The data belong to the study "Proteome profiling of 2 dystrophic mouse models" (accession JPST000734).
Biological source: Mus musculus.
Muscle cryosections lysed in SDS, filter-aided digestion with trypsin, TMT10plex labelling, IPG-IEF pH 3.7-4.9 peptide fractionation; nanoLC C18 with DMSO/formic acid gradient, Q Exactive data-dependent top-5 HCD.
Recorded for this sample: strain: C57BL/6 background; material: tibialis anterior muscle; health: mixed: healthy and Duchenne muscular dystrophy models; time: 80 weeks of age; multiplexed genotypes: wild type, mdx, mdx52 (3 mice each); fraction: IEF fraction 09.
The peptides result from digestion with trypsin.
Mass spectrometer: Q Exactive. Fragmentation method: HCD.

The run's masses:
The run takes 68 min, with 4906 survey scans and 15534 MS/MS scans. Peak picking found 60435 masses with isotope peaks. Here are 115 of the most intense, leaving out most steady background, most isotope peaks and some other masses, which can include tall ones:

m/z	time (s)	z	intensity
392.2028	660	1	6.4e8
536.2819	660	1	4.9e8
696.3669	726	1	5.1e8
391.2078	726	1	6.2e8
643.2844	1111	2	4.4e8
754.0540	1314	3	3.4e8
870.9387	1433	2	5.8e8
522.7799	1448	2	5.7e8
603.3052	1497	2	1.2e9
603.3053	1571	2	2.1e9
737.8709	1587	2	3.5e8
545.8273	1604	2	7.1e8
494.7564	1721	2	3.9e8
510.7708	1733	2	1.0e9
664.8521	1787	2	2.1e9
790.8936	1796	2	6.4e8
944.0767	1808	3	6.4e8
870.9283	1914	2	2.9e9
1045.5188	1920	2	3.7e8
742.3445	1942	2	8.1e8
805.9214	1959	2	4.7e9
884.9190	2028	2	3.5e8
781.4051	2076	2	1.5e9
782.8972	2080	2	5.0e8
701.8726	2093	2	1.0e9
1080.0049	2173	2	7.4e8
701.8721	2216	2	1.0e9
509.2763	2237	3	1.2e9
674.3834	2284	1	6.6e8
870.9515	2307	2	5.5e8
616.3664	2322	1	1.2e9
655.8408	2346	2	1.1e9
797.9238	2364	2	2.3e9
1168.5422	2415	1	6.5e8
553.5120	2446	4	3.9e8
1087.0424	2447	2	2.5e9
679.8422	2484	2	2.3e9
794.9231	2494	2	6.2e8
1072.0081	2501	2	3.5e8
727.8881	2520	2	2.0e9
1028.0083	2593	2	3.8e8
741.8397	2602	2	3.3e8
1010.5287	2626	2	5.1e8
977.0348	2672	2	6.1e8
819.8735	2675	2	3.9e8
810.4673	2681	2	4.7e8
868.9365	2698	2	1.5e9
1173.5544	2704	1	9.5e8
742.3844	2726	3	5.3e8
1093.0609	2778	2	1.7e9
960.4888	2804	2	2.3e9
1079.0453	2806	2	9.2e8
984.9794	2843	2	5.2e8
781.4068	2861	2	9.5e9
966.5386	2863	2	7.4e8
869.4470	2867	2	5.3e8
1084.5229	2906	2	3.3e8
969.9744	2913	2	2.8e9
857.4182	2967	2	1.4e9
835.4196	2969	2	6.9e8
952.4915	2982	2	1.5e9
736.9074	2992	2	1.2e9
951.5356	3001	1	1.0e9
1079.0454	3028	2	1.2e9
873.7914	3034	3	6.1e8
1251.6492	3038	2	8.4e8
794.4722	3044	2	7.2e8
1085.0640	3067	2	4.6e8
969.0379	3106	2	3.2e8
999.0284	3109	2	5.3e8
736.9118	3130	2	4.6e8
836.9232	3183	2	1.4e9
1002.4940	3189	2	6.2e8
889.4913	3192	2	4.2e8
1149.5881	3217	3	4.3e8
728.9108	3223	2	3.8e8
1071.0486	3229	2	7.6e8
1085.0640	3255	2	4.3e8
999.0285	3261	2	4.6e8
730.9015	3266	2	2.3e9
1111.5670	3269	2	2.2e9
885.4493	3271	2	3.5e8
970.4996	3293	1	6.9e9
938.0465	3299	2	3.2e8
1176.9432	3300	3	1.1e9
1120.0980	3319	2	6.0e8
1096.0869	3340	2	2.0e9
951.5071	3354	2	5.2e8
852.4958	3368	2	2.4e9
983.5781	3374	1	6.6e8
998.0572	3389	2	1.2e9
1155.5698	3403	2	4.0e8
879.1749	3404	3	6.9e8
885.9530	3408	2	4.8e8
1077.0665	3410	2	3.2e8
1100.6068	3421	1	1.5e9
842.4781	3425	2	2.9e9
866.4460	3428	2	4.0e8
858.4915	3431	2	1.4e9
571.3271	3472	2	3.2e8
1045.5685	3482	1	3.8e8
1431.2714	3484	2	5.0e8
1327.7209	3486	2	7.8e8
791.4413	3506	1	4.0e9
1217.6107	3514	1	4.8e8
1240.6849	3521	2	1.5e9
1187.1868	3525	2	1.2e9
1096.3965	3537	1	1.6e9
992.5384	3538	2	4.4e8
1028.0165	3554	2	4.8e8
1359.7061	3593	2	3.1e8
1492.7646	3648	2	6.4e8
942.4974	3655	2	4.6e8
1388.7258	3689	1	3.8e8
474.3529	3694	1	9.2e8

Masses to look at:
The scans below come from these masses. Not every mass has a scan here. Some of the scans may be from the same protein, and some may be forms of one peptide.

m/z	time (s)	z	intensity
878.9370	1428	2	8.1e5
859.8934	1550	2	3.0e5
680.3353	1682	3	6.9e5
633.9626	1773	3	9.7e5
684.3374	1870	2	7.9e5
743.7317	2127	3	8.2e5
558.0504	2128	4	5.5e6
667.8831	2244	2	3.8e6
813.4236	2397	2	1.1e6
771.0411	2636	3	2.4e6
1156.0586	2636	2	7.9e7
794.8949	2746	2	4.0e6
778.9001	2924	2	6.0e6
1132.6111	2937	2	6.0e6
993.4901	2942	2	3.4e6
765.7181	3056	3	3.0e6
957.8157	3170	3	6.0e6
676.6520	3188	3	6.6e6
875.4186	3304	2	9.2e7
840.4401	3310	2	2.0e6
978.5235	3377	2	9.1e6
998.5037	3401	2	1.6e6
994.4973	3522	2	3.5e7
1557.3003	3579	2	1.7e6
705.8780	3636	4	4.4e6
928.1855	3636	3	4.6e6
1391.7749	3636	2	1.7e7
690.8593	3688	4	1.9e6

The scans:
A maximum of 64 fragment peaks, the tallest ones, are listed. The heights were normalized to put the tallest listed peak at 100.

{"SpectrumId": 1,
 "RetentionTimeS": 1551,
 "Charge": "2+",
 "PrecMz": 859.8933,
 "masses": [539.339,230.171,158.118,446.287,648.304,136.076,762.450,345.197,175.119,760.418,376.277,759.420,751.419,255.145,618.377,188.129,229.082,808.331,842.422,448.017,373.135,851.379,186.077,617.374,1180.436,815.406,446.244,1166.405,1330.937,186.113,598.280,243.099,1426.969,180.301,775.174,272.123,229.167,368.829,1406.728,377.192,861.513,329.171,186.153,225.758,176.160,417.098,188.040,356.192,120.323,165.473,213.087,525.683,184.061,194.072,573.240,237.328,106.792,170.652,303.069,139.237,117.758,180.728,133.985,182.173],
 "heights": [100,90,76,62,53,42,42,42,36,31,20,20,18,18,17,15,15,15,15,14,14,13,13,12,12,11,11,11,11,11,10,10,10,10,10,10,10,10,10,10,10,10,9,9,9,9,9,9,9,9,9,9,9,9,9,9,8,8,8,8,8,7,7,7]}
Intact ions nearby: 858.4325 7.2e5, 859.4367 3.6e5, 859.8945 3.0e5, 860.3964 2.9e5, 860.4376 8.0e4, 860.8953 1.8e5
Top hit: [+229.1629]-DTSDC[+57.0215]C[+57.0215]PDYK[+229.1629] (confident, 99%)
Source protein: Tubulointerstitial nephritis antigen-like (Tinag, Q9WUR0)
Matched peaks: y2 539.339 | cleaved tag 230.171 | b4 648.304 | imm Y 136.076 | b1 345.197 | y1 376.277 | y4 751.419 | b5 808.331 | p-NH3++ 851.379 | b8 1180.436 | b2 446.244

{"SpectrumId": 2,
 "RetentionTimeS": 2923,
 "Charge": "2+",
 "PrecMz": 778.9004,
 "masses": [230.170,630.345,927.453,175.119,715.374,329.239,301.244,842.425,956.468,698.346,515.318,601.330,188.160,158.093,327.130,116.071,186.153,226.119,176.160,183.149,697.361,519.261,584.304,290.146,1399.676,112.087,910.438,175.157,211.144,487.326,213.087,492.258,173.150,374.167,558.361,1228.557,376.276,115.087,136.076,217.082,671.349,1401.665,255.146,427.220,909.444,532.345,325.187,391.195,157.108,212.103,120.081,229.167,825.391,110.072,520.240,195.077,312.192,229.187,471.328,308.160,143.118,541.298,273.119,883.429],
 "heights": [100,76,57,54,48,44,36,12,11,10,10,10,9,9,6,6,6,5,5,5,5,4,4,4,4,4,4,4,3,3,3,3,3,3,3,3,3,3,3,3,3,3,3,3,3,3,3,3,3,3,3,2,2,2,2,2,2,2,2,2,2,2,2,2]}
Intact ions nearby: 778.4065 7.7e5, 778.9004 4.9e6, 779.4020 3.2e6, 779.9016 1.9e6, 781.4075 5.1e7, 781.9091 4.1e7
Top hit: [+229.1629]-VWDPDNPLTDR (confident, 99%)
Source protein: Metastasis-associated protein MTA2 (Mta2, Q9R190)
Matched peaks: cleaved tag 230.170 | b3 630.345 | y8 927.453 | y1 175.119 | y6 715.374 | b1 329.239 | a1 301.244 | b5 842.425 | b6 956.468 | y6-NH3 698.346 | b2 515.318 | y5 601.330 | y1-NH3 158.093 | PDN internal 327.130 | PL-CO internal 183.149 | y6-H2O 697.361 | y5-NH3 584.304 | y2 290.146 | imm R-NH3 112.087 | PL internal 211.144 | a2 487.326 | DP internal 213.087 | y3-NH3 374.167 | y10 1228.557 | TD internal 217.082 | PLTD internal 427.220 | y8-H2O 909.444 | NPL internal 325.187 | y3 391.195 | y1-H2O 157.108 | NP internal 212.103 | PLT internal 312.192 | y2-NH3 273.119

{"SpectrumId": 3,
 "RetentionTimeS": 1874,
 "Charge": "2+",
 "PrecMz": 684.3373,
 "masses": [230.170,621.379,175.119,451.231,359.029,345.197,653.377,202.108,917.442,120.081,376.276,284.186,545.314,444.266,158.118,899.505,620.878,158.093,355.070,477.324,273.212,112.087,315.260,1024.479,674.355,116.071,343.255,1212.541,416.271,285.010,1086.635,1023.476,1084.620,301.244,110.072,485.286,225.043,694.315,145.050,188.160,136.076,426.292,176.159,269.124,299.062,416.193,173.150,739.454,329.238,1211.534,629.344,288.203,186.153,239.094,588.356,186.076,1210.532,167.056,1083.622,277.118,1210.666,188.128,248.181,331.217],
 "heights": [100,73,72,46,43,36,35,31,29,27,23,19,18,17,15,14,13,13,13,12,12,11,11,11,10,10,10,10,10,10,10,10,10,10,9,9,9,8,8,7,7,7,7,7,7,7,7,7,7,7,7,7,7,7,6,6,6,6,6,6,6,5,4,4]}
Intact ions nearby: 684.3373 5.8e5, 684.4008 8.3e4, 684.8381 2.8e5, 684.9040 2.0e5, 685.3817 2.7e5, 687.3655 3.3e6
Top hit: [+229.1629]-DVTEQDFER (confident, 99%)
Source protein: Collagen alpha-6(VI) chain (Col6a6, Q8C6K9)
Matched peaks: cleaved tag 230.170 | y1 175.119 | y3 451.231 | b1 345.197 | b6 917.442 | imm F 120.081 | b3 545.314 | b2 444.266 | y1-NH3 158.093 | imm R-NH3 112.087 | y8 isotope 1024.479 | b4 674.355 | a2 416.271 | y8 1023.476 | y5 694.315

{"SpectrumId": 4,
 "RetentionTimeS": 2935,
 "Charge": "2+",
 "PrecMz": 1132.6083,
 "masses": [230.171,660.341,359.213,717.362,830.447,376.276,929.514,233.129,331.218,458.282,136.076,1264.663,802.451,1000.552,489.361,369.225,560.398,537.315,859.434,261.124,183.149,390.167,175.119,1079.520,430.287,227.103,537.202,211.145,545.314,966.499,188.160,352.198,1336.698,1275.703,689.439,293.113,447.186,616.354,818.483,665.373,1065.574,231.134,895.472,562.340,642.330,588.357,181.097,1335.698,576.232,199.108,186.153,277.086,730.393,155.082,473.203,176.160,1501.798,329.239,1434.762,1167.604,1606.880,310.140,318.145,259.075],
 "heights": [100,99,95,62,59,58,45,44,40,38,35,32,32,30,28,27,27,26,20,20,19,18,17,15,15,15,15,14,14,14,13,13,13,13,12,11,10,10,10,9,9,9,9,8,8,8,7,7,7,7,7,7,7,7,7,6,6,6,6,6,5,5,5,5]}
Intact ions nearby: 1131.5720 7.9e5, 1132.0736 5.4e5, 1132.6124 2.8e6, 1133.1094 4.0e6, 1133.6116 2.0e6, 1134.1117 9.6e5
Top hit: [+229.1629]-EVSDGIVAPGYEEEALK[+229.1629] (confident, 99%)
Source protein: Bifunctional purine biosynthesis protein ATIC (Atic, Q9CWJ9)
Matched peaks: cleaved tag 230.171 | b4 660.341 | b1 359.213 | b5 717.362 | b6 830.447 | y1 376.276 | b7 929.514 | a1 331.218 | b2 458.282 | imm Y 136.076 | y9 1264.663 | a6 802.451 | b8 1000.552 | y2 489.361 | y3 560.398 | a2 430.287 | b3 545.314 | y4 689.439 | YE internal 293.113 | PGYE internal 447.186 | y5 818.483 | b4-H2O 642.330 | y10 1335.698 | PGYEE internal 576.232 | PG internal 155.082 | y11 1434.762 | y8 1167.604 | PGY internal 318.145

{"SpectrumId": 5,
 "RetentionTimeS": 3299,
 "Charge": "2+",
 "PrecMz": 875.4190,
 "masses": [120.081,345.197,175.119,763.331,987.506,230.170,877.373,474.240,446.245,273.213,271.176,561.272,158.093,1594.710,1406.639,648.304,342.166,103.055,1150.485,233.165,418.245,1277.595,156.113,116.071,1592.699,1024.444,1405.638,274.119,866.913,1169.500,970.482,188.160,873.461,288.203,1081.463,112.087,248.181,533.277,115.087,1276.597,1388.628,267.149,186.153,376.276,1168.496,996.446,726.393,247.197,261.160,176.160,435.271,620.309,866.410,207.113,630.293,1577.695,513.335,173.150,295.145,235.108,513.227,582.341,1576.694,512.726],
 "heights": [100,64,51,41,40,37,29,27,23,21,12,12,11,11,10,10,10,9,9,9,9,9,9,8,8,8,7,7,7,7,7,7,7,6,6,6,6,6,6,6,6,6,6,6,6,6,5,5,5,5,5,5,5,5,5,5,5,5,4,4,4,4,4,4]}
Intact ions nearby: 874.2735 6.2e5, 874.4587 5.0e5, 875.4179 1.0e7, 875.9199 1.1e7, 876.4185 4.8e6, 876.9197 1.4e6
Top hit: [+229.1629]-DESSDNFGSFFLR (confident, 99%)
Source protein: Leucine-rich PPR motif-containing protein, mitochondrial (Lrpprc, Q6PB66)
Matched peaks: imm F 120.081 | b1 345.197 | y1 175.119 | b5 763.331 | y8 987.506 | cleaved tag 230.170 | b6 877.373 | b2 474.240 | a2 446.245 | y2-NH3 271.176 | b3 561.272 | y1-NH3 158.093 | y12 isotope 1406.639 | b4 648.304 | b9-H2O 1150.485 | FL-CO internal 233.165 | y3-NH3 418.245 | y11 isotope 1277.595 | b7 1024.444 | y12 1405.638 | p-NH3++ 866.913 | b9 isotope 1169.500 | y8-NH3 970.482 | y7 873.461 | y2 288.203 | b8 1081.463 | imm R-NH3 112.087 | a3 533.277 | y11 1276.597 | FF-CO internal 267.149 | b9 1168.496 | a7 996.446 | y6 726.393 | FL internal 261.160 | y3 435.271 | a4 620.309 | p-H2O++ 866.410 | SF-CO internal 207.113 | b4-H2O 630.293 | FF internal 295.145 | SF internal 235.108 | y4 582.341

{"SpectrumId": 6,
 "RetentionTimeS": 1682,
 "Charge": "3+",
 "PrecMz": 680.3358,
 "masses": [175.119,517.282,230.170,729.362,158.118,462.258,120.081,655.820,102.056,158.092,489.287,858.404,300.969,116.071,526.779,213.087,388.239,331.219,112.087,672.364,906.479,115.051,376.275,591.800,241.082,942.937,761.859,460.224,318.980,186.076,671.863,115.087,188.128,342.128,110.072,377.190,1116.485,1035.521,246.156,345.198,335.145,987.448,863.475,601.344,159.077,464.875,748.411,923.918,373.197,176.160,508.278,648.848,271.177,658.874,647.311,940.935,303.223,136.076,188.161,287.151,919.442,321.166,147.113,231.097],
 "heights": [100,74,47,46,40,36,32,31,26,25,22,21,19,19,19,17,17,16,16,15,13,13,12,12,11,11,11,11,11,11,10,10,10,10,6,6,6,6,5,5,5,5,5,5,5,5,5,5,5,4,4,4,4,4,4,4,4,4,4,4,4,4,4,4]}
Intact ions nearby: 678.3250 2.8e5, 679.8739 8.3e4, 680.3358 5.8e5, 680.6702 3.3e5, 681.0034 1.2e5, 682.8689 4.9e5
Top hit: [+229.1629]-TGEPDEEEGTFRSSIR (confident, 99%)
Source protein: Phospholemman (Fxyd1, Q9Z239)
Matched peaks: y1 175.119 | b3 517.282 | cleaved tag 230.170 | b5 729.362 | imm F 120.081 | y11++ 655.820 | imm E 102.056 | y1-NH3 158.092 | a3 489.287 | b6 858.404 | y9++ 526.779 | PD internal 213.087 | b2 388.239 | b1 331.219 | imm R-NH3 112.087 | y8-NH3 906.479 | y13++ 761.859 | EPD internal 342.128 | b8 1116.485 | y9-NH3 1035.521 | b7 987.448 | y5-NH3 601.344 | GT internal 159.077 | y6-NH3 748.411 | y2-NH3 271.177 | y11-NH3++ 647.311 | a1 303.223

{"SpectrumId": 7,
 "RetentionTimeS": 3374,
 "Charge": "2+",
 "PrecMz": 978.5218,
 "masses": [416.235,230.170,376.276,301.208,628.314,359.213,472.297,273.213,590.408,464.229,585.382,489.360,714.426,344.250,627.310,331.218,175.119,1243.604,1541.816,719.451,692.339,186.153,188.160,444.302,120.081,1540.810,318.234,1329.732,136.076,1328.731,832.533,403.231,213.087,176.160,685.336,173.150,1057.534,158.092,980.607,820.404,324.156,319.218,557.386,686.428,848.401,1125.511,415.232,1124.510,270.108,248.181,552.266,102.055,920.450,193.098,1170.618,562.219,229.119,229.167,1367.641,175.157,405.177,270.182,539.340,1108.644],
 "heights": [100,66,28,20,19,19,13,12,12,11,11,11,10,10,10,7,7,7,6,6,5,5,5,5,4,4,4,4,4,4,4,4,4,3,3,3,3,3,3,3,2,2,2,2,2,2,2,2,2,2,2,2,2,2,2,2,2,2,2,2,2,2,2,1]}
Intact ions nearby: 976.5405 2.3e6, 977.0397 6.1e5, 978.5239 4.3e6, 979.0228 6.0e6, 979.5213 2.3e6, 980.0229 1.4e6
Top hit: [+229.1629]-ADPDGYEFLETLK[+229.1629] (confident, 99%)
Source protein: Calsequestrin-1 (Casq1, O09165)
Matched peaks: b2 416.235 | cleaved tag 230.170 | y1 376.276 | b1 301.208 | b4 628.314 | a1 273.213 | y3 590.408 | y2 489.360 | y11 isotope 1541.816 | y4 719.451 | imm F 120.081 | y11 1540.810 | y9 isotope 1329.732 | imm Y 136.076 | y9 1328.731 | y5 832.533 | DP internal 213.087 | b5 685.336 | a6 820.404 | b6 848.401 | b8 isotope 1125.511 | b8 1124.510 | PDG internal 270.108 | imm E 102.055 | PDGYE internal 562.219 | y7 1108.644

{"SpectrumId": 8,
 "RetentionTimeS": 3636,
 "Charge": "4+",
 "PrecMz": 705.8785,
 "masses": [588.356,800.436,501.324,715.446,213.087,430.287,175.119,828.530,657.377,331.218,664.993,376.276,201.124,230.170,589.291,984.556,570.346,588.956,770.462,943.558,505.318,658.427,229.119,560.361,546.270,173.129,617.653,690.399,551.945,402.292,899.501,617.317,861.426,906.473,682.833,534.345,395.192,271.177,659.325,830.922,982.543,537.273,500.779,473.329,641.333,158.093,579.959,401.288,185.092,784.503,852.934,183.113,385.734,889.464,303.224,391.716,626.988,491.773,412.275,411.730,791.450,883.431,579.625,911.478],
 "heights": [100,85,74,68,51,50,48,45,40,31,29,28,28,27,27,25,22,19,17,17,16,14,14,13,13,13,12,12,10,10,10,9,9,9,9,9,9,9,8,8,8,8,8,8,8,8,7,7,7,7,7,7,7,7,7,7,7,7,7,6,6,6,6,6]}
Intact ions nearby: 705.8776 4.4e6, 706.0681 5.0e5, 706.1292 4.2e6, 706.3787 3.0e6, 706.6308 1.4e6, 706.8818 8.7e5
Top hit: [+229.1629]-TVASPDVTVEAAVEQIDIGGVTLLR with a calcium ion in place of two protons (+37.947 Da) (unlocalised) (probable, 90%)
Source protein: Bifunctional purine biosynthesis protein ATIC (Atic, Q9CWJ9)
Matched peaks: b4 588.356 | b6 800.436 | b3 501.324 | y7 715.446 | PD internal 213.087 | b2 430.287 | y1 175.119 | y8 828.530 | y12++ 657.377 | b1 331.218 | VT internal 201.124 | cleaved tag 230.170 | b4-H2O 570.346 | y9 943.558 | y6 658.427 | VE internal 229.119 | a4 560.361 | VT-CO internal 173.129 | a2 402.292 | b7 899.501 | y2-NH3 271.177 | b8-H2O 982.543 | a3 473.329 | y1-NH3 158.093 | y3 401.288 | SP internal 185.092 | y16-NH3++ 852.934 | VT-H2O internal 183.113 | a1 303.224 | b2-H2O 412.275

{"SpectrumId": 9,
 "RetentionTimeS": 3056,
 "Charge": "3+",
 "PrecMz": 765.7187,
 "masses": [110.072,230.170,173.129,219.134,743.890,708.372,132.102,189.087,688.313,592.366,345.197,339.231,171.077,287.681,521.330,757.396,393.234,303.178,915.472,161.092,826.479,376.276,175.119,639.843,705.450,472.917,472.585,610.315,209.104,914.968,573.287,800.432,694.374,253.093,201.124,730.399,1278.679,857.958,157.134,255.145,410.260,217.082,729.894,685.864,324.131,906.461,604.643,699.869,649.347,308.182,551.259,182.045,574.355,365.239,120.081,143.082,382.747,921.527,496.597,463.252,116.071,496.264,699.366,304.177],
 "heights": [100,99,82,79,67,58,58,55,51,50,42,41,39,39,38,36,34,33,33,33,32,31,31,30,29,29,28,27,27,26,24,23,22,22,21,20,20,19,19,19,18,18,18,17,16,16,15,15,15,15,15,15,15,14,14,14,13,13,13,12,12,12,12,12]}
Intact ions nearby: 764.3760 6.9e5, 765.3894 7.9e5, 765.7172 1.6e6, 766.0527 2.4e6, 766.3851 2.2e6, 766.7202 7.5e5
Top hit: YK[+229.1629]AISEELDHALNDM[+15.9949]TSI (confident, 99%)
Source protein: Tropomyosin alpha-1 chain (Tpm1, P58771)
Matched peaks: imm H 110.072 | cleaved tag 230.170 | y2 219.134 | b11++ 743.890 | b10++ 708.372 | y1 132.102 | b3 592.366 | b3-H2O++ 287.681 | b2 521.330 | b14++ isotope 915.472 | b9++ 639.843 | b4 705.450 | b14++ 914.968 | b12++ 800.432 | y2-H2O 201.124 | b9 1278.679 | DHA internal 324.131 | b14-NH3++ 906.461 | b10-H2O++ isotope 699.869 | b3-H2O 574.355 | b6 921.527 | b10-H2O++ 699.366

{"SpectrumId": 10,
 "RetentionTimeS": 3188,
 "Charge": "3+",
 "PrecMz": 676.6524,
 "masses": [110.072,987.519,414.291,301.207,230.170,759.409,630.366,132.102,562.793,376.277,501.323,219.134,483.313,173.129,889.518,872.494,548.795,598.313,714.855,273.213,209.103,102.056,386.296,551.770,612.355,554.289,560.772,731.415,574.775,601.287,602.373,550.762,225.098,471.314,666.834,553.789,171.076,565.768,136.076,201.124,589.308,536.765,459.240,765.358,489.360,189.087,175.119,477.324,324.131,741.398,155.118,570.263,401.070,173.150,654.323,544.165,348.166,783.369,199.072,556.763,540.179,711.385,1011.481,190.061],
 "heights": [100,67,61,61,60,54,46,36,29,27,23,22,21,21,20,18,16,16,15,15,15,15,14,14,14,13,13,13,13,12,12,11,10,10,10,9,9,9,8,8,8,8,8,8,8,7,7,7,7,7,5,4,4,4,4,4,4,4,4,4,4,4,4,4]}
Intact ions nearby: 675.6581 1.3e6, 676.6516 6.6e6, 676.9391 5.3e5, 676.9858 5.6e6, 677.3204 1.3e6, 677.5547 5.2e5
Relative to scan 9, the neutral mass is about 267.20 Da lighter. The peaks in common include that scan's y1 and y2. Shifted by that mass, divided by the ion's charge: that scan's b9 to 1011.481 (b7 here), b10++ to 574.775 (b8++ here), b12++ to 666.834 (b10++ here).
Top hit: [+229.1629]-AISEELDHALNDM[+15.9949]TSI + an aluminium ion in place of three protons (+23.958 Da) (site open) (probable, 90%)
Source protein: Tropomyosin alpha-1 chain (Tpm1, P58771)
Matched peaks: imm H 110.072 | b2 414.291 | b1 301.207 | cleaved tag 230.170 | b5 759.409 | b4 630.366 | y1 132.102 | b3 501.323 | y2 219.134 | b3-H2O 483.313 | b6 872.494 | b11-H2O++ 714.855 | a1 273.213 | HA internal 209.103 | imm E 102.056 | a2 386.296 | b4-H2O 612.355 | a5 731.415 | b8++ 574.775 | b9-H2O++ 601.287 | a4 602.373 | b10++ 666.834 | TS-H2O internal 171.076 | b8-H2O++ 565.768 | y2-H2O 201.124 | TS internal 189.087 | b5-H2O 741.398 | b7 1011.481

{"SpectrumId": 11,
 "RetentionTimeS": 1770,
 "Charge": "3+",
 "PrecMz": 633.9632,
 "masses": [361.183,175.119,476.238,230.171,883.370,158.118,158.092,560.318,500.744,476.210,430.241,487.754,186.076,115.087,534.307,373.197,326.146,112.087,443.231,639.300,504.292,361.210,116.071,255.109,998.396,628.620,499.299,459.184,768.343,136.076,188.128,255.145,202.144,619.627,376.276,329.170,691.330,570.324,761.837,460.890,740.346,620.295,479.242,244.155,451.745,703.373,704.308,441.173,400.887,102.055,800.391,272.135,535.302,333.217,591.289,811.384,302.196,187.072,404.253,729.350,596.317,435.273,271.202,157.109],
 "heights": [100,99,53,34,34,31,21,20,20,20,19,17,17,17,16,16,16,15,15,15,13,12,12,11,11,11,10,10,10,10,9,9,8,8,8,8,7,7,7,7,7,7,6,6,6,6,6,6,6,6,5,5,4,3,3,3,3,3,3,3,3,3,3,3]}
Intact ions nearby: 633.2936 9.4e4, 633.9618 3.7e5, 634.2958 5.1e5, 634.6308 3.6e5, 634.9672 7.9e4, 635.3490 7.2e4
Top hit: [+229.1629]-MDYEDDRLRDGER via the M+1 peak (probable, 90%)
Source protein: Matrin-3 (Matr3, Q8K310)
Matched peaks: y3 361.183 | y1 175.119 | b2 476.238 | cleaved tag 230.171 | b5 883.370 | y1-NH3 158.092 | y4 476.210 | y6++ 373.197 | imm R-NH3 112.087 | b3 639.300 | b1 361.210 | b6 998.396 | y4-NH3 459.184 | b4 768.343 | imm Y 136.076 | a4 740.346 | imm E 102.055 | DR internal 272.135 | a1 333.217 | GE internal 187.072 | y1-H2O 157.109

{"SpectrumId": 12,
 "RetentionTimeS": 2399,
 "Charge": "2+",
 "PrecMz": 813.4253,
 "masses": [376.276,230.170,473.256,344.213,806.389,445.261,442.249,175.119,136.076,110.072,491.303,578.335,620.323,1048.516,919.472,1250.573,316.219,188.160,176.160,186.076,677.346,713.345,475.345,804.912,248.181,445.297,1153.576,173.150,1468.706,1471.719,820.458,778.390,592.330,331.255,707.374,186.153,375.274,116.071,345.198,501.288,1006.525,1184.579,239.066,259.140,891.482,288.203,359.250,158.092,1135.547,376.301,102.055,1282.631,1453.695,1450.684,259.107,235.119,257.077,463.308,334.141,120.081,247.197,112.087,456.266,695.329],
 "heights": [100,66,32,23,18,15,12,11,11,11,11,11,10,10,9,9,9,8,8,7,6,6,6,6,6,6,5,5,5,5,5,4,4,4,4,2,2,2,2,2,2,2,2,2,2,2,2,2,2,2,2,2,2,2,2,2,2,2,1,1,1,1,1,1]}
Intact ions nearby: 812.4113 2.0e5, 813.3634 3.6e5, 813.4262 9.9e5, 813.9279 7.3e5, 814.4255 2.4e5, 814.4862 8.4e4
Top hit: [+229.1629]-NEFGELESN[+0.9840]K[+229.1629] (confident, 99%)
Source protein: Protein-glutamine gamma-glutamyltransferase 2 (Tgm2, P21981)
Matched peaks: y1 376.276 | cleaved tag 230.170 | b2 473.256 | b1 344.213 | b5 806.389 | a2 445.261 | y2 491.303 | y3 578.335 | b3 620.323 | b7 1048.516 | b6 919.472 | b9 1250.573 | a1 316.219 | b4 677.346 | p-NH3++ 804.912 | y5 820.458 | a5 778.390 | a3 592.330 | y4 707.374 | y7 1006.525 | a6 891.482 | y1-NH3 359.250 | b8 1135.547 | imm E 102.055 | y9 1282.631 | EFG internal 334.141 | imm F 120.081

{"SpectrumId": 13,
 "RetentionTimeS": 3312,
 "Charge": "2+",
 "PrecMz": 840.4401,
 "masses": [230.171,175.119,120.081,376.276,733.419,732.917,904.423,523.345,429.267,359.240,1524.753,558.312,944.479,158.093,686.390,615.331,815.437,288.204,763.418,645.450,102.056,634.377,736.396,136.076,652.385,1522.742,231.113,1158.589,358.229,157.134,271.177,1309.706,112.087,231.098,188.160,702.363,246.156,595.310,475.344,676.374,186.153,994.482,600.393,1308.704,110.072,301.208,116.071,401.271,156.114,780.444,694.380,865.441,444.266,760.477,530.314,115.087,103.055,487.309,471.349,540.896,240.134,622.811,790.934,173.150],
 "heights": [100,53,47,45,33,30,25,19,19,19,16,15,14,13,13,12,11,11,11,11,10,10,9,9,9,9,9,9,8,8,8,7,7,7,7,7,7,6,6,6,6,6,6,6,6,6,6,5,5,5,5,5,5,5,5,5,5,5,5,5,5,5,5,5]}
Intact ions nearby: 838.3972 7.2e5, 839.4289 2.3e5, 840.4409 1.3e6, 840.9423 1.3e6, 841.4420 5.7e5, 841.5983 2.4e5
Top hit: [+229.1629]-DLK[+100.0160]EEFTEALR (probable, 90%)
Source protein: Tripeptidyl-peptidase 2 (Tpp2, Q64514)
Matched peaks: cleaved tag 230.171 | y1 175.119 | imm F 120.081 | y3 359.240 | b5 944.479 | y1-NH3 158.093 | b3 686.390 | b4 815.437 | y2 288.204 | imm E 102.056 | y6 736.396 | y2-NH3 271.177 | imm R-NH3 112.087 | y8 994.482 | y7 865.441

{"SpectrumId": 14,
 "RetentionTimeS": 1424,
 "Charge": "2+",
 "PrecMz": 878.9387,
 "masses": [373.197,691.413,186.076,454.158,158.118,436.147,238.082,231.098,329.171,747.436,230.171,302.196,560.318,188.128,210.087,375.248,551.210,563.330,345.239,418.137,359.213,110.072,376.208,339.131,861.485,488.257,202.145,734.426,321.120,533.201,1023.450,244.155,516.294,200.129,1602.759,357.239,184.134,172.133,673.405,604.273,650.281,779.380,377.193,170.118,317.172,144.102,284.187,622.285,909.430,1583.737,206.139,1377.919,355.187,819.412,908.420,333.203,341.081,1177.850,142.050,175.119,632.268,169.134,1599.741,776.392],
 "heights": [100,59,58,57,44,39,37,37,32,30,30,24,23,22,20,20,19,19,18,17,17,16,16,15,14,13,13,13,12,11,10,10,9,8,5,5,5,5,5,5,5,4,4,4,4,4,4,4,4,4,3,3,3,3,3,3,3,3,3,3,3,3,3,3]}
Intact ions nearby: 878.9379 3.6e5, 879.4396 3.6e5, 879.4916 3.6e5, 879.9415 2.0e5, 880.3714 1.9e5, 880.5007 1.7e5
Top hit: [+229.1629]-EEYQEDGK[+229.1629]EAT (likely, 65%) / none of these (unlikely, 35%)
Source protein: Anoctamin-10 (Ano10, Q8BH79), if the peptide is right
Matched peaks: cleaved tag 230.171 | b1 359.213 | b2 488.257 | y5 734.426 | b6 1023.450 | b4 779.380 | b10++ 819.412 | b5 908.420

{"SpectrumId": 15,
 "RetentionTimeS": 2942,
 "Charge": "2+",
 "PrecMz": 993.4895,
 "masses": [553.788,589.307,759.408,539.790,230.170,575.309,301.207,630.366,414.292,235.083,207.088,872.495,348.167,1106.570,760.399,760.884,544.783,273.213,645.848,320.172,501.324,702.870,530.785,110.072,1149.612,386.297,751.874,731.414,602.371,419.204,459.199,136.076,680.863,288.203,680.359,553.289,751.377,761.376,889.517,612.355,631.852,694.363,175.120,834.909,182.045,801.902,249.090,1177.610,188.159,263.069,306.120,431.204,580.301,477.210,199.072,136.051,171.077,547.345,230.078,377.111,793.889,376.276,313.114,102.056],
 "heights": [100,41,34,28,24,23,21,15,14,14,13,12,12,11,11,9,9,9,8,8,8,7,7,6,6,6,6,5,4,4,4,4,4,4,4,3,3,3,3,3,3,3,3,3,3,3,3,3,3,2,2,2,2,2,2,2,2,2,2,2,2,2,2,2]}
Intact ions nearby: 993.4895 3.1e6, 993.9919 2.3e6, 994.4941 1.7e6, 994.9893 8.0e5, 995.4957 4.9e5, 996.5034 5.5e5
Relative to scan 10, the neutral mass is about 41.97 Da lighter. Recurring here: that scan's b1, b2, b3, b4, b5 and b6. Moved by the same mass, divided by the ion's charge: that scan's b8++ to 553.788, b10++ to 645.848.
Top hit: [+229.1629]-AISEELD[-18.0106]HALNDM[+15.9949]TSI (probable, 85%) / none of these (unlikely, 15%)
Source protein: Tropomyosin alpha-1 chain (Tpm1, P58771)
Matched peaks: b8++ 553.788 | b9++ 589.307 | b5 759.408 | cleaved tag 230.170 | b1 301.207 | b4 630.366 | b2 414.292 | D[-18.0106]H internal 235.083 | D[-18.0106]H-CO internal 207.088 | b6 872.495 | LD[-18.0106]H internal 348.167 | b8 1106.570 | b8-H2O++ 544.783 | a1 273.213 | b10++ 645.848 | b3 501.324 | b11++ 702.870 | imm H 110.072 | a9 1149.612 | a2 386.297 | b12-NH3++ 751.874 | a5 731.414 | a4 602.371 | LD[-18.0106]HA internal 419.204 | b12-H2O++ 751.377 | b4-H2O 612.355 | b11-NH3++ 694.363 | M[+15.9949]T internal 249.090 | b9 1177.610 | DM[+15.9949] internal 263.069 | D[-18.0106]HA internal 306.120 | b9-H2O++ 580.301 | ELD[-18.0106]H internal 477.210 | ND internal 230.078 | NDM[+15.9949] internal 377.111 | imm E 102.056

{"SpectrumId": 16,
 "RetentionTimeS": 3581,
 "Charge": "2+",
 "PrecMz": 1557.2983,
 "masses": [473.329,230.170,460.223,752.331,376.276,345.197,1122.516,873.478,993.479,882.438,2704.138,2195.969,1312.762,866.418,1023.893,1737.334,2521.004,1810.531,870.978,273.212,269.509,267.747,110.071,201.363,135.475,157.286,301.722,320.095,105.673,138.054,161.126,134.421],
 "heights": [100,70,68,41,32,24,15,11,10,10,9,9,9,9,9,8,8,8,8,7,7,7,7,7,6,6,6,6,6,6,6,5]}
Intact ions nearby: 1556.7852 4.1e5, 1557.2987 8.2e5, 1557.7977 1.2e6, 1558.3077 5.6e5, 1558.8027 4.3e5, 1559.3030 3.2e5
Top hit: [+229.1629]-DDYELQEVIGSGATAVVQAAYC[+57.0215]APK[+229.1629] (probable, 90%)
Source protein: Serine/threonine-protein kinase OSR1 (Oxsr1, Q6P9R2)
Matched peaks: y2 473.329 | cleaved tag 230.170 | b2 460.223 | b4 752.331 | y1 376.276 | b1 345.197 | b7 1122.516 | b6 993.479

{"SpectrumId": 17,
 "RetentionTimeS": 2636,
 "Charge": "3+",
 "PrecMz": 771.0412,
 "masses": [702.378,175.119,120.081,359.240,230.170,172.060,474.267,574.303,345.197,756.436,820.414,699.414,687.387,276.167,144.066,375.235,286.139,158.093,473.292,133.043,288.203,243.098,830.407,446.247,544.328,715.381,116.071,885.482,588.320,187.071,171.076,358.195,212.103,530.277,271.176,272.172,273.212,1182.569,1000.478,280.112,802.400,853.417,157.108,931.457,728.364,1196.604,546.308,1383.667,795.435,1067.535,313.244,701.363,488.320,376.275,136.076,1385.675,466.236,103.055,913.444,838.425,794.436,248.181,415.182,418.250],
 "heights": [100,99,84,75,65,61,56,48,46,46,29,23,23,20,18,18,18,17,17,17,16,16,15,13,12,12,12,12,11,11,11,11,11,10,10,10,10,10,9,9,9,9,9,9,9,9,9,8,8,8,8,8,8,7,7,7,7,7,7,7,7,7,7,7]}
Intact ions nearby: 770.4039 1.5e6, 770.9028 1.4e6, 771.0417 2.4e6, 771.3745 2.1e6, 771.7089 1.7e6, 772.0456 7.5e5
Top hit: [+229.1629]-AADK[+100.0160]DTC[+57.0215]FSTEGPNLVTR (probable, 90%)
Source protein: Albumin (Alb, P07724)
Matched peaks: y1 175.119 | imm F 120.081 | cleaved tag 230.170 | y7 756.436 | y6 699.414 | a4 687.387 | y2 276.167 | y3 375.235 | y1-NH3 158.093 | imm C(cam) 133.043 | b5 830.407 | b4 715.381 | y8 885.482 | b4++ 358.195 | a1 273.212 | y1-H2O 157.108 | b6 931.457 | y4 488.320 | b6++ 466.236 | b6-H2O 913.444 | ADK[+100.0160] internal 415.182

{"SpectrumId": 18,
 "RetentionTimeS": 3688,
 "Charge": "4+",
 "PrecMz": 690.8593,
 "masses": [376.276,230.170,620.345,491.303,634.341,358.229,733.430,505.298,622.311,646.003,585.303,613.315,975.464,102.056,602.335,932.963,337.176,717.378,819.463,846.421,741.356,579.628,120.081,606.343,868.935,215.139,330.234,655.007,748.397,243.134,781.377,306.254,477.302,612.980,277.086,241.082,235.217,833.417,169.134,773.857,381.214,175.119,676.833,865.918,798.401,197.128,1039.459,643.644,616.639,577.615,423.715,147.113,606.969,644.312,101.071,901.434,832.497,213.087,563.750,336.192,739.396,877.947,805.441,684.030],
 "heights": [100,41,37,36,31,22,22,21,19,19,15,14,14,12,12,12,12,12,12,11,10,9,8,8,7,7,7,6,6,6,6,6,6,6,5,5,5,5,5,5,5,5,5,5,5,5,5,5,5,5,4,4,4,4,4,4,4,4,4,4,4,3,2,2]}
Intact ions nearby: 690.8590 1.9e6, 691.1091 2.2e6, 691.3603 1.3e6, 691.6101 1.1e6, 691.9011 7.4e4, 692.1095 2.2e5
Top hit: [+229.1629]-QFEM[+15.9949]EELILELAAQVLEDK[+229.1629] and a calcium ion in place of two protons (+37.947 Da), position not fixed by the fragments (probable, 90%)
Source protein: Calsequestrin-1 (Casq1, O09165)
Matched peaks: y1 376.276 | cleaved tag 230.170 | y3 620.345 | y2 491.303 | b3 634.341 | b1 358.229 | y4 733.430 | b2 505.298 | b6-CH4SO 975.464 | imm E 102.056 | y3-H2O 602.335 | b4-CH4SO 717.378 | b5-CH4SO 846.421 | imm F 120.081 | a3 606.343 | EL-CO internal 215.139 | a1 330.234 | y11++ 748.397 | EL internal 243.134 | b4 781.377 | a2 477.302 | EM[+15.9949] internal 277.086 | b6 1039.459 | imm Q 101.071 | y5 832.497 | y11-H2O++ 739.396

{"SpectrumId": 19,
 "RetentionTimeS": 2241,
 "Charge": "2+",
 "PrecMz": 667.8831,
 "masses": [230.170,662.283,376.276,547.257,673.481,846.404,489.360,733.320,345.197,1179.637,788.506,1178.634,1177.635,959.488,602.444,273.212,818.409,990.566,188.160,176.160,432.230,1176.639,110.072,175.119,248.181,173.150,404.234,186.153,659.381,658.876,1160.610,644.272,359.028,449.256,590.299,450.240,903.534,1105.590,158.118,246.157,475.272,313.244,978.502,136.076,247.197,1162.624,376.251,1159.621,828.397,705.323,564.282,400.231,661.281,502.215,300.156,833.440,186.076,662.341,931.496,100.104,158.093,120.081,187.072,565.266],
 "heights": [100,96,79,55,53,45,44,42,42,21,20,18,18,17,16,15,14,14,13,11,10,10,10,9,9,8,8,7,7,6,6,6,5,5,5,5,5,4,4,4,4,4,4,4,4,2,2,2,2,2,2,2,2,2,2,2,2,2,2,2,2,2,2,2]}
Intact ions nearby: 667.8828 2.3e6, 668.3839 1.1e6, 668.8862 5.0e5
Top hit: [+229.1629]-DSDDALLK[+229.1629] (confident, 99%)
Source protein: 26S proteasome non-ATPase regulatory subunit 4 (Psmd4, O35226)
Matched peaks: cleaved tag 230.170 | b4 662.283 | y1 376.276 | b3 547.257 | y4 673.481 | b6 846.404 | y2 489.360 | b5 733.320 | b1 345.197 | y5 788.506 | b7 959.488 | y3 602.444 | a6 818.409 | y7 990.566 | b2 432.230 | a2 404.234 | p-H2O++ isotope 659.381 | p-H2O++ 658.876 | b4-H2O 644.272 | y6 903.534 | b6-H2O 828.397 | a5 705.323 | DAL internal 300.156 | a7 931.496 | DA internal 187.072

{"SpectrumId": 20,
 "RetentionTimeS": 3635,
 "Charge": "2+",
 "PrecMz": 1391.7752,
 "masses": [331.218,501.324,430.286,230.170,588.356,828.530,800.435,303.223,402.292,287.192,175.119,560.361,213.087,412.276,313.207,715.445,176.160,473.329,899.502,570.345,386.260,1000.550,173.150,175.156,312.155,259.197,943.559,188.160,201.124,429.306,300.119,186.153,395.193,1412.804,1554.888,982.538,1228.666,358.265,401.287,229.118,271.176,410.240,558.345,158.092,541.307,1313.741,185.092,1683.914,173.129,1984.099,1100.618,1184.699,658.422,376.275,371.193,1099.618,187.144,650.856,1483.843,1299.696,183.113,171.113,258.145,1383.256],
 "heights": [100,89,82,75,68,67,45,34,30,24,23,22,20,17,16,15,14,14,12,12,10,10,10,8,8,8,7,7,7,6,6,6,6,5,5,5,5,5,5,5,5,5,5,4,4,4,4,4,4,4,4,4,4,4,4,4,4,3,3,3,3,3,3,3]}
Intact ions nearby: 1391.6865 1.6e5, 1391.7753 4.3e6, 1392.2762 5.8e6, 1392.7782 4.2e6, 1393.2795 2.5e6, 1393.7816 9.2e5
Compared with scan 8, this peptide measures about 37.95 Da lighter. Recurring here: scan 8's b6, b7, y1, y3, y6, y7, y8 and y9.
Top hit: [+229.1629]-TVASPDVTVEAAVEQIDIGGVTLLR (confident, 99%)
Source protein: Bifunctional purine biosynthesis protein ATIC (Atic, Q9CWJ9)
Matched peaks: b1 331.218 | b3 501.324 | b2 430.286 | cleaved tag 230.170 | b4 588.356 | y8 828.530 | b6 800.435 | a1 303.223 | a2 402.292 | y1 175.119 | a4 560.361 | PD internal 213.087 | b2-H2O 412.276 | y7 715.445 | a3 473.329 | b7 899.502 | b4-H2O 570.345 | b8 1000.550 | PDV internal 312.155 | y9 943.559 | VT internal 201.124 | SPD internal 300.119 | y13 1412.804 | y15 1554.888 | b8-H2O 982.538 | b10 1228.666 | y3 401.287 | VE internal 229.118 | y2-NH3 271.176 | y1-NH3 158.092 | y12 1313.741 | SP internal 185.092 | y16 1683.914 | VT-CO internal 173.129 | b9 isotope 1100.618 | y11 1184.699 | y6 658.422 | EQI internal 371.193 | b9 1099.618 | y14 1483.843 | b11 1299.696 | VT-H2O internal 183.113 | VA internal 171.113 | VAS internal 258.145 | p-NH3++ 1383.256

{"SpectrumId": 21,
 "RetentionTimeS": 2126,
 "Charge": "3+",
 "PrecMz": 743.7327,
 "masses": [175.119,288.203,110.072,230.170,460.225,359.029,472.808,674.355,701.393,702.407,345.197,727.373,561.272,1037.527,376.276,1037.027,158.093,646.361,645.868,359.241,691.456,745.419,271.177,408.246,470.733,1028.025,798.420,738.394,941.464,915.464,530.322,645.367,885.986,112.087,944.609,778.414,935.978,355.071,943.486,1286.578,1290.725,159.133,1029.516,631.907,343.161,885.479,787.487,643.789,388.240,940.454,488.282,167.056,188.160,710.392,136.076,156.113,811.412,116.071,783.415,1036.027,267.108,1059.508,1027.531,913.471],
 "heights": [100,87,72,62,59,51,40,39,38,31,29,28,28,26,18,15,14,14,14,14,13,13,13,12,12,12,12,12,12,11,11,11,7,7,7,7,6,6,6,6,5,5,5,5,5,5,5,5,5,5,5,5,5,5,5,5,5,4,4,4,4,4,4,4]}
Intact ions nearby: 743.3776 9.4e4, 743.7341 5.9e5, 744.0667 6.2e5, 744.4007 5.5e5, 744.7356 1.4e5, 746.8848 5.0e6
Top hit: [+229.1629]-DDTLHETEDVK[+229.1629]EAIR (confident, 99%)
Source protein: Cytochrome b-c1 complex subunit 7 (Uqcrb, Q9D855)
Matched peaks: y1 175.119 | y2 288.203 | imm H 110.072 | cleaved tag 230.170 | b2 460.225 | y6++ 472.808 | b4 674.355 | b1 345.197 | b3 561.272 | y1-NH3 158.093 | a4 646.361 | y9++ isotope 645.868 | y3 359.241 | y2-NH3 271.177 | b6++ 470.733 | b14++ 1028.025 | y7++ 530.322 | y9++ 645.367 | y13++ isotope 885.986 | imm R-NH3 112.087 | y6 944.609 | y11++ 778.414 | b12++ 935.978 | y13++ 885.479 | b6 940.454 | y4 488.282 | b5 811.412 | a5 783.415 | HE internal 267.108

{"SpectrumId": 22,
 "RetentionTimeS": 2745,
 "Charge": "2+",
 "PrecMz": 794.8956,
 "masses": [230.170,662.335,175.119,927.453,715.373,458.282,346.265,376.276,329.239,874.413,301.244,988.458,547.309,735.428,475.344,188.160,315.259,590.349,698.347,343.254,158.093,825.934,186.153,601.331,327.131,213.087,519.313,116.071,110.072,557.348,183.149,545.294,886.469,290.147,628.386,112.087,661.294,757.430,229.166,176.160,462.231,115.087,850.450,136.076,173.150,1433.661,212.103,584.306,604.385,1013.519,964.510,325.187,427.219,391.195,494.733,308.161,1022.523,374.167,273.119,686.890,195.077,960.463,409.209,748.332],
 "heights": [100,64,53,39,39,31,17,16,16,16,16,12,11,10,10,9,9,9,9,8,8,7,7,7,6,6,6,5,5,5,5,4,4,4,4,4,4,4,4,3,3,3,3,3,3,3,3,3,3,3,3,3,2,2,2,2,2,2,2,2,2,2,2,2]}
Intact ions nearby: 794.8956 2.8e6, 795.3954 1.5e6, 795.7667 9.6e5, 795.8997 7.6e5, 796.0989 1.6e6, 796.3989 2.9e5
Relative to scan 2, this peptide measures about 31.99 Da heavier. Recurring here: that scan's b1, y1, y2, y3, y5, y6 and y8. Shifted by that mass: that scan's b2 to 547.309, b3 to 662.335, b5 to 874.413, b6 to 988.458.
Top hit: [+229.1629]-VW[+31.9898]DPDNPLTDR (probable, 90%)
Source protein: Metastasis-associated protein MTA2 (Mta2, Q9R190)
Matched peaks: cleaved tag 230.170 | b3 662.335 | y1 175.119 | y8 927.453 | y6 715.373 | b1 329.239 | b5 874.413 | a1 301.244 | b6 988.458 | b2 547.309 | y6-NH3 698.347 | y1-NH3 158.093 | y5 601.331 | PDN internal 327.131 | DP internal 213.087 | a2 519.313 | y2 290.147 | imm R-NH3 112.087 | NP internal 212.103 | y5-NH3 584.306 | NPL internal 325.187 | PLTD internal 427.219 | y3 391.195 | y3-NH3 374.167 | y2-NH3 273.119 | a6 960.463

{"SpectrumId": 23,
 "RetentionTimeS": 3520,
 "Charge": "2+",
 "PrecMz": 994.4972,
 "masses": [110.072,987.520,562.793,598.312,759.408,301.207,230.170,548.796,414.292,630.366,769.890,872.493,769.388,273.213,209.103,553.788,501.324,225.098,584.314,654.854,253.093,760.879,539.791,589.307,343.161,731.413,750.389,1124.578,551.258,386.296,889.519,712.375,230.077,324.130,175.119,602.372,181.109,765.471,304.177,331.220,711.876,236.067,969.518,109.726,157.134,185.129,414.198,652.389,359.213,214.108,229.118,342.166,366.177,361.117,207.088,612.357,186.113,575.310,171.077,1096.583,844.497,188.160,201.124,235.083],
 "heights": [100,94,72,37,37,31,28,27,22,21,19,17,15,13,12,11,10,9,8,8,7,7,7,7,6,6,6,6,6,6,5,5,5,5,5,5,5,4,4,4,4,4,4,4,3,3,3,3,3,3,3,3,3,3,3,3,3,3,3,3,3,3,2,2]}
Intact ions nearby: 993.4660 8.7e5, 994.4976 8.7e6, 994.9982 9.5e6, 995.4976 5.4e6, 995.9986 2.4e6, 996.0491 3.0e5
Against scan 15, this peptide measures about 2.02 Da heavier. Recurring here: that scan's b1, b2, b3, b4, b5 and b6.
Top hit: [+229.1629]-AISEELDHALNDMTSI (confident, 99%)
Source protein: Tropomyosin alpha-1 chain (Tpm1, P58771)
Matched peaks: imm H 110.072 | b7 987.520 | b8++ 562.793 | b9++ 598.312 | b5 759.408 | b1 301.207 | cleaved tag 230.170 | b2 414.292 | b4 630.366 | b12++ isotope 769.890 | b6 872.493 | b12++ 769.388 | a1 273.213 | HA internal 209.103 | b8-H2O++ 553.788 | b3 501.324 | DH-CO internal 225.098 | b10++ 654.854 | DH internal 253.093 | b12-NH3++ 760.879 | b9-H2O++ 589.307 | LND internal 343.161 | a5 731.413 | b8 1124.578 | a2 386.296 | b11++ isotope 712.375 | ND internal 230.077 | DHA internal 324.130 | a4 602.372 | HA-CO internal 181.109 | b11++ 711.876 | b7-H2O 969.518 | AL-CO internal 157.134 | AL internal 185.129 | ALND internal 414.198 | LD internal 229.118 | LDH internal 366.177 | NDM internal 361.117 | b4-H2O 612.357 | a8 1096.583 | a6 844.497 | y2-H2O 201.124

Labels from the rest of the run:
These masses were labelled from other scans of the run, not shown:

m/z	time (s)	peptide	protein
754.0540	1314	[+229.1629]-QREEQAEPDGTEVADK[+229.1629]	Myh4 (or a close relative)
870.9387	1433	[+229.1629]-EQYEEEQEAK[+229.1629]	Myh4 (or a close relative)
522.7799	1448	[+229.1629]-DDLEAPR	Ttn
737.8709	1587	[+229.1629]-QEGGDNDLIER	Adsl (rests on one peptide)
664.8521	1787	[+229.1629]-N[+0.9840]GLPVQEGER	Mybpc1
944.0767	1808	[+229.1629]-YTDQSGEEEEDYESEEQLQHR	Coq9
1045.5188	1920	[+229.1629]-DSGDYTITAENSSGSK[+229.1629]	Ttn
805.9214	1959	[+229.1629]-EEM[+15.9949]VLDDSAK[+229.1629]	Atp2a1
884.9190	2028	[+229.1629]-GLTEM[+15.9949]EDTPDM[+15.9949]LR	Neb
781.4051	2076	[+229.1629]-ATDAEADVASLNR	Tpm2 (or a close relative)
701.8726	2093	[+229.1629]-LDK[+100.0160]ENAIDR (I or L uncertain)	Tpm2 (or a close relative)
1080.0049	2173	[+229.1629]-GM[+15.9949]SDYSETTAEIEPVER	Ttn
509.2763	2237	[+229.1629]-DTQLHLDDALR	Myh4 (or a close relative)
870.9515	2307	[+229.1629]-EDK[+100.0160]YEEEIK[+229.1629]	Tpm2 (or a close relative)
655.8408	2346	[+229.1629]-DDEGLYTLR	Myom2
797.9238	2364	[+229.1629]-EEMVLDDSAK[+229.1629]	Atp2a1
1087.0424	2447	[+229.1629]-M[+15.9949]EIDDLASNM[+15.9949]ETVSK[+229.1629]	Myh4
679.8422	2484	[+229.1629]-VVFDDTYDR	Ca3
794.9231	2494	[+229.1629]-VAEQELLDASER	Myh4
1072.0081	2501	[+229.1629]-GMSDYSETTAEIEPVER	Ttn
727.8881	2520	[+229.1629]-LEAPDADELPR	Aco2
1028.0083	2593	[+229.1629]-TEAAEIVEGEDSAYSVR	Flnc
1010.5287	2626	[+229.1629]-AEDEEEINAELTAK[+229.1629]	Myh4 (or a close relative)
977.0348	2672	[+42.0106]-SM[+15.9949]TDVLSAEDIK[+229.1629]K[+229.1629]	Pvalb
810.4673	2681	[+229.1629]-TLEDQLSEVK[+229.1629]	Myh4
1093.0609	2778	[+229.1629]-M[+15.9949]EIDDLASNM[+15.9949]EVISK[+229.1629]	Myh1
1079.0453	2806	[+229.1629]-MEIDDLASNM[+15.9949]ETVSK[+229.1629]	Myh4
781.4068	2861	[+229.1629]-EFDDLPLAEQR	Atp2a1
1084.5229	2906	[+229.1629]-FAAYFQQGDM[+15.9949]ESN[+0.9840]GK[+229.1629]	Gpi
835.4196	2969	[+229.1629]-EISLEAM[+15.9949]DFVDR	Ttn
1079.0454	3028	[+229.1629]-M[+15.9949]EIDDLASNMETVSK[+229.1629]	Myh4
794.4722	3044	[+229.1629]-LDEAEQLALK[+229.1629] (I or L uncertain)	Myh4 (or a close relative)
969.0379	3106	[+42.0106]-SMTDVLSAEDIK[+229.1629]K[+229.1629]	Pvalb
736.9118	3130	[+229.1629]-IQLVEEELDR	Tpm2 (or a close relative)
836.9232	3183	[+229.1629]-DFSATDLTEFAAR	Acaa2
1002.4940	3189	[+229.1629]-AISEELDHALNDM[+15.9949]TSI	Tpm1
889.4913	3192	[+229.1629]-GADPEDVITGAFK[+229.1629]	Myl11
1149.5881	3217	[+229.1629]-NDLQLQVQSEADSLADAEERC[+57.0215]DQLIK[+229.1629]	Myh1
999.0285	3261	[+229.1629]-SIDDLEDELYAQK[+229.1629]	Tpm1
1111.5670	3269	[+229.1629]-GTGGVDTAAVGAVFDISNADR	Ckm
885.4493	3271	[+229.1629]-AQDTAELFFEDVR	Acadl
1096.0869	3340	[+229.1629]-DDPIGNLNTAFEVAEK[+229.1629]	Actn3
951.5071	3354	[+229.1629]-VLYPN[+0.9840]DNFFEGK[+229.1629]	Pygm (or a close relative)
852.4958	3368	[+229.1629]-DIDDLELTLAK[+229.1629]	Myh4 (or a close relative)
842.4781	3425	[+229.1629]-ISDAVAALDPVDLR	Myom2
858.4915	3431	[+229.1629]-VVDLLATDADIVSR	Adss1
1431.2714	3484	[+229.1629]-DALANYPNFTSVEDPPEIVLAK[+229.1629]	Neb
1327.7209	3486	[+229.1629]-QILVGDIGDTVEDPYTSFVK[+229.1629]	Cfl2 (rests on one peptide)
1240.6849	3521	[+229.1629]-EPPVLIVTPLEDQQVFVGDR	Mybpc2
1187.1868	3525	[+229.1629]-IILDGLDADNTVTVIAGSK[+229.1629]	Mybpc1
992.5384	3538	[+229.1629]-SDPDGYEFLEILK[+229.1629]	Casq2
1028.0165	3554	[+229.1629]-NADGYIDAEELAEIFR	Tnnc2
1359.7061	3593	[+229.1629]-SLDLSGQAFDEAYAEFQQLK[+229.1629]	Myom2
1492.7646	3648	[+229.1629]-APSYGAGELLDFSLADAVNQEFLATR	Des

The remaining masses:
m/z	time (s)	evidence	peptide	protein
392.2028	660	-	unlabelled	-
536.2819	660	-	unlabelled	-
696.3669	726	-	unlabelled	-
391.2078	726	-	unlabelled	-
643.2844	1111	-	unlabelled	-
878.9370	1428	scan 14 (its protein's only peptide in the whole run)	[+229.1629]-EEYQEDGK[+229.1629]EAT (uncertain)	Ano10, if the peptide is right (rests on one peptide)
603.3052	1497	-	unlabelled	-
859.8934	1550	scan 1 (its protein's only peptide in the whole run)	[+229.1629]-DTSDC[+57.0215]C[+57.0215]PDYK[+229.1629]	Tinag (rests on one peptide)
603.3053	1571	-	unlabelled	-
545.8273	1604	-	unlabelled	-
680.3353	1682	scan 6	[+229.1629]-TGEPDEEEGTFRSSIR	Fxyd1
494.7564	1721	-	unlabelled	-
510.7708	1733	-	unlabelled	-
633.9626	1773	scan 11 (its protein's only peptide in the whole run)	[+229.1629]-MDYEDDRLRDGER via the M+1 peak	Matr3 (rests on one peptide)
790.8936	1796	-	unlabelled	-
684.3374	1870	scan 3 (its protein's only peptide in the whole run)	[+229.1629]-DVTEQDFER	Col6a6 (rests on one peptide)
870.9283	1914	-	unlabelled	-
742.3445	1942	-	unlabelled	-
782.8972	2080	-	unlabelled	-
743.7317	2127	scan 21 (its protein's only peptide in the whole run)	[+229.1629]-DDTLHETEDVK[+229.1629]EAIR	Uqcrb (rests on one peptide)
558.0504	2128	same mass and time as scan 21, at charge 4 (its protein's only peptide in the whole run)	[+229.1629]-DDTLHETEDVK[+229.1629]EAIR	Uqcrb (rests on one peptide)
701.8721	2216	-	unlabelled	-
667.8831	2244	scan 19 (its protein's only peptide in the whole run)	[+229.1629]-DSDDALLK[+229.1629]	Psmd4 (rests on one peptide)
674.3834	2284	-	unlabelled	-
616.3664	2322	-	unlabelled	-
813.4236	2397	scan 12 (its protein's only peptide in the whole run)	[+229.1629]-NEFGELESN[+0.9840]K[+229.1629]	Tgm2 (rests on one peptide)
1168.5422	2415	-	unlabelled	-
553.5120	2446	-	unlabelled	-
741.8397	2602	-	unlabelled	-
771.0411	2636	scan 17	[+229.1629]-AADK[+100.0160]DTC[+57.0215]FSTEGPNLVTR	Alb
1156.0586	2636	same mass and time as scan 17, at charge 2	[+229.1629]-AADK[+100.0160]DTC[+57.0215]FSTEGPNLVTR	Alb
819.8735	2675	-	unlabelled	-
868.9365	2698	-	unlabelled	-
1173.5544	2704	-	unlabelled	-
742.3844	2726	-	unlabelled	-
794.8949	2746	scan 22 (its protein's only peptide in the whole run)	[+229.1629]-VW[+31.9898]DPDNPLTDR	Mta2 (rests on one peptide)
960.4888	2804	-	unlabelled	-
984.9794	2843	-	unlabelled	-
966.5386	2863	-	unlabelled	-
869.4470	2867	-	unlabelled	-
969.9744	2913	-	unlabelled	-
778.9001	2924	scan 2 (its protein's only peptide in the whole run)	[+229.1629]-VWDPDNPLTDR	Mta2 (rests on one peptide)
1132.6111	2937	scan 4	[+229.1629]-EVSDGIVAPGYEEEALK[+229.1629]	Atic
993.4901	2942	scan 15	[+229.1629]-AISEELD[-18.0106]HALNDM[+15.9949]TSI	Tpm1
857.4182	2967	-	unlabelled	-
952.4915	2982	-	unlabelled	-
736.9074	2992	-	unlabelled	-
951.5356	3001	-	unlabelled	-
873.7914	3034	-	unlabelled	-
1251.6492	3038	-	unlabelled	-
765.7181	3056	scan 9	YK[+229.1629]AISEELDHALNDM[+15.9949]TSI	Tpm1
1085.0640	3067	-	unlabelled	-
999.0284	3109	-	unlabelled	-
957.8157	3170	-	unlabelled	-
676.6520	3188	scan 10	[+229.1629]-AISEELDHALNDM[+15.9949]TSI + an aluminium ion in place of three protons (+23.958 Da) (site open)	Tpm1
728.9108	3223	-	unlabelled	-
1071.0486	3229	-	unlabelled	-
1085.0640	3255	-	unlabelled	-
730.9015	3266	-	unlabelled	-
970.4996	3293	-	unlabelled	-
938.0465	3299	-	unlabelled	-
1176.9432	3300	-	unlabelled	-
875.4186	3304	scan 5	[+229.1629]-DESSDNFGSFFLR	Lrpprc
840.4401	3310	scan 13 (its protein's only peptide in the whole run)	[+229.1629]-DLK[+100.0160]EEFTEALR	Tpp2 (rests on one peptide)
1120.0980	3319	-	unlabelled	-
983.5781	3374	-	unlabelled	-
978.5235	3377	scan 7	[+229.1629]-ADPDGYEFLETLK[+229.1629]	Casq1
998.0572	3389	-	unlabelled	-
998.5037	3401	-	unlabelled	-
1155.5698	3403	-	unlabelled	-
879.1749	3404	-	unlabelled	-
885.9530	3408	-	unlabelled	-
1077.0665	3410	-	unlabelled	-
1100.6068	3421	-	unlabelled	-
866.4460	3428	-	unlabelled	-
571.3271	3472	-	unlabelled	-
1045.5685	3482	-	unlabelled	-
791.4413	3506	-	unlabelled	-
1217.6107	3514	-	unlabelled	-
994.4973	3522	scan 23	[+229.1629]-AISEELDHALNDMTSI	Tpm1
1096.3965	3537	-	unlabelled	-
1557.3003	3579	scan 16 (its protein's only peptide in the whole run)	[+229.1629]-DDYELQEVIGSGATAVVQAAYC[+57.0215]APK[+229.1629]	Oxsr1 (rests on one peptide)
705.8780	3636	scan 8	[+229.1629]-TVASPDVTVEAAVEQIDIGGVTLLR with a calcium ion in place of two protons (+37.947 Da) (unlocalised)	Atic
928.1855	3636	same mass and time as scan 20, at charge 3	[+229.1629]-TVASPDVTVEAAVEQIDIGGVTLLR	Atic
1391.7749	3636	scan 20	[+229.1629]-TVASPDVTVEAAVEQIDIGGVTLLR	Atic
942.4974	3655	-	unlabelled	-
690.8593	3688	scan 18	[+229.1629]-QFEM[+15.9949]EELILELAAQVLEDK[+229.1629] with a calcium ion in place of two protons (+37.947 Da) (unlocalised)	Casq1
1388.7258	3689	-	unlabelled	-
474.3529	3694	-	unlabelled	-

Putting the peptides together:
- Scans 4, 8 and 20: 2 peptides of Bifunctional purine biosynthesis protein ATIC (Atic, Q9CWJ9). These scans cover residues 109-133 and 336-352 of its 592 residues.
- Scans 7 and 18: 2 peptides of Calsequestrin-1 (Casq1, O09165). These scans cover residues 84-102 and 292-304 of its 405 residues.
- Scans 9, 10, 15 and 23: 2 peptides of Tropomyosin alpha-1 chain (Tpm1, P58771). These scans cover residues 267-284 of its 284 residues.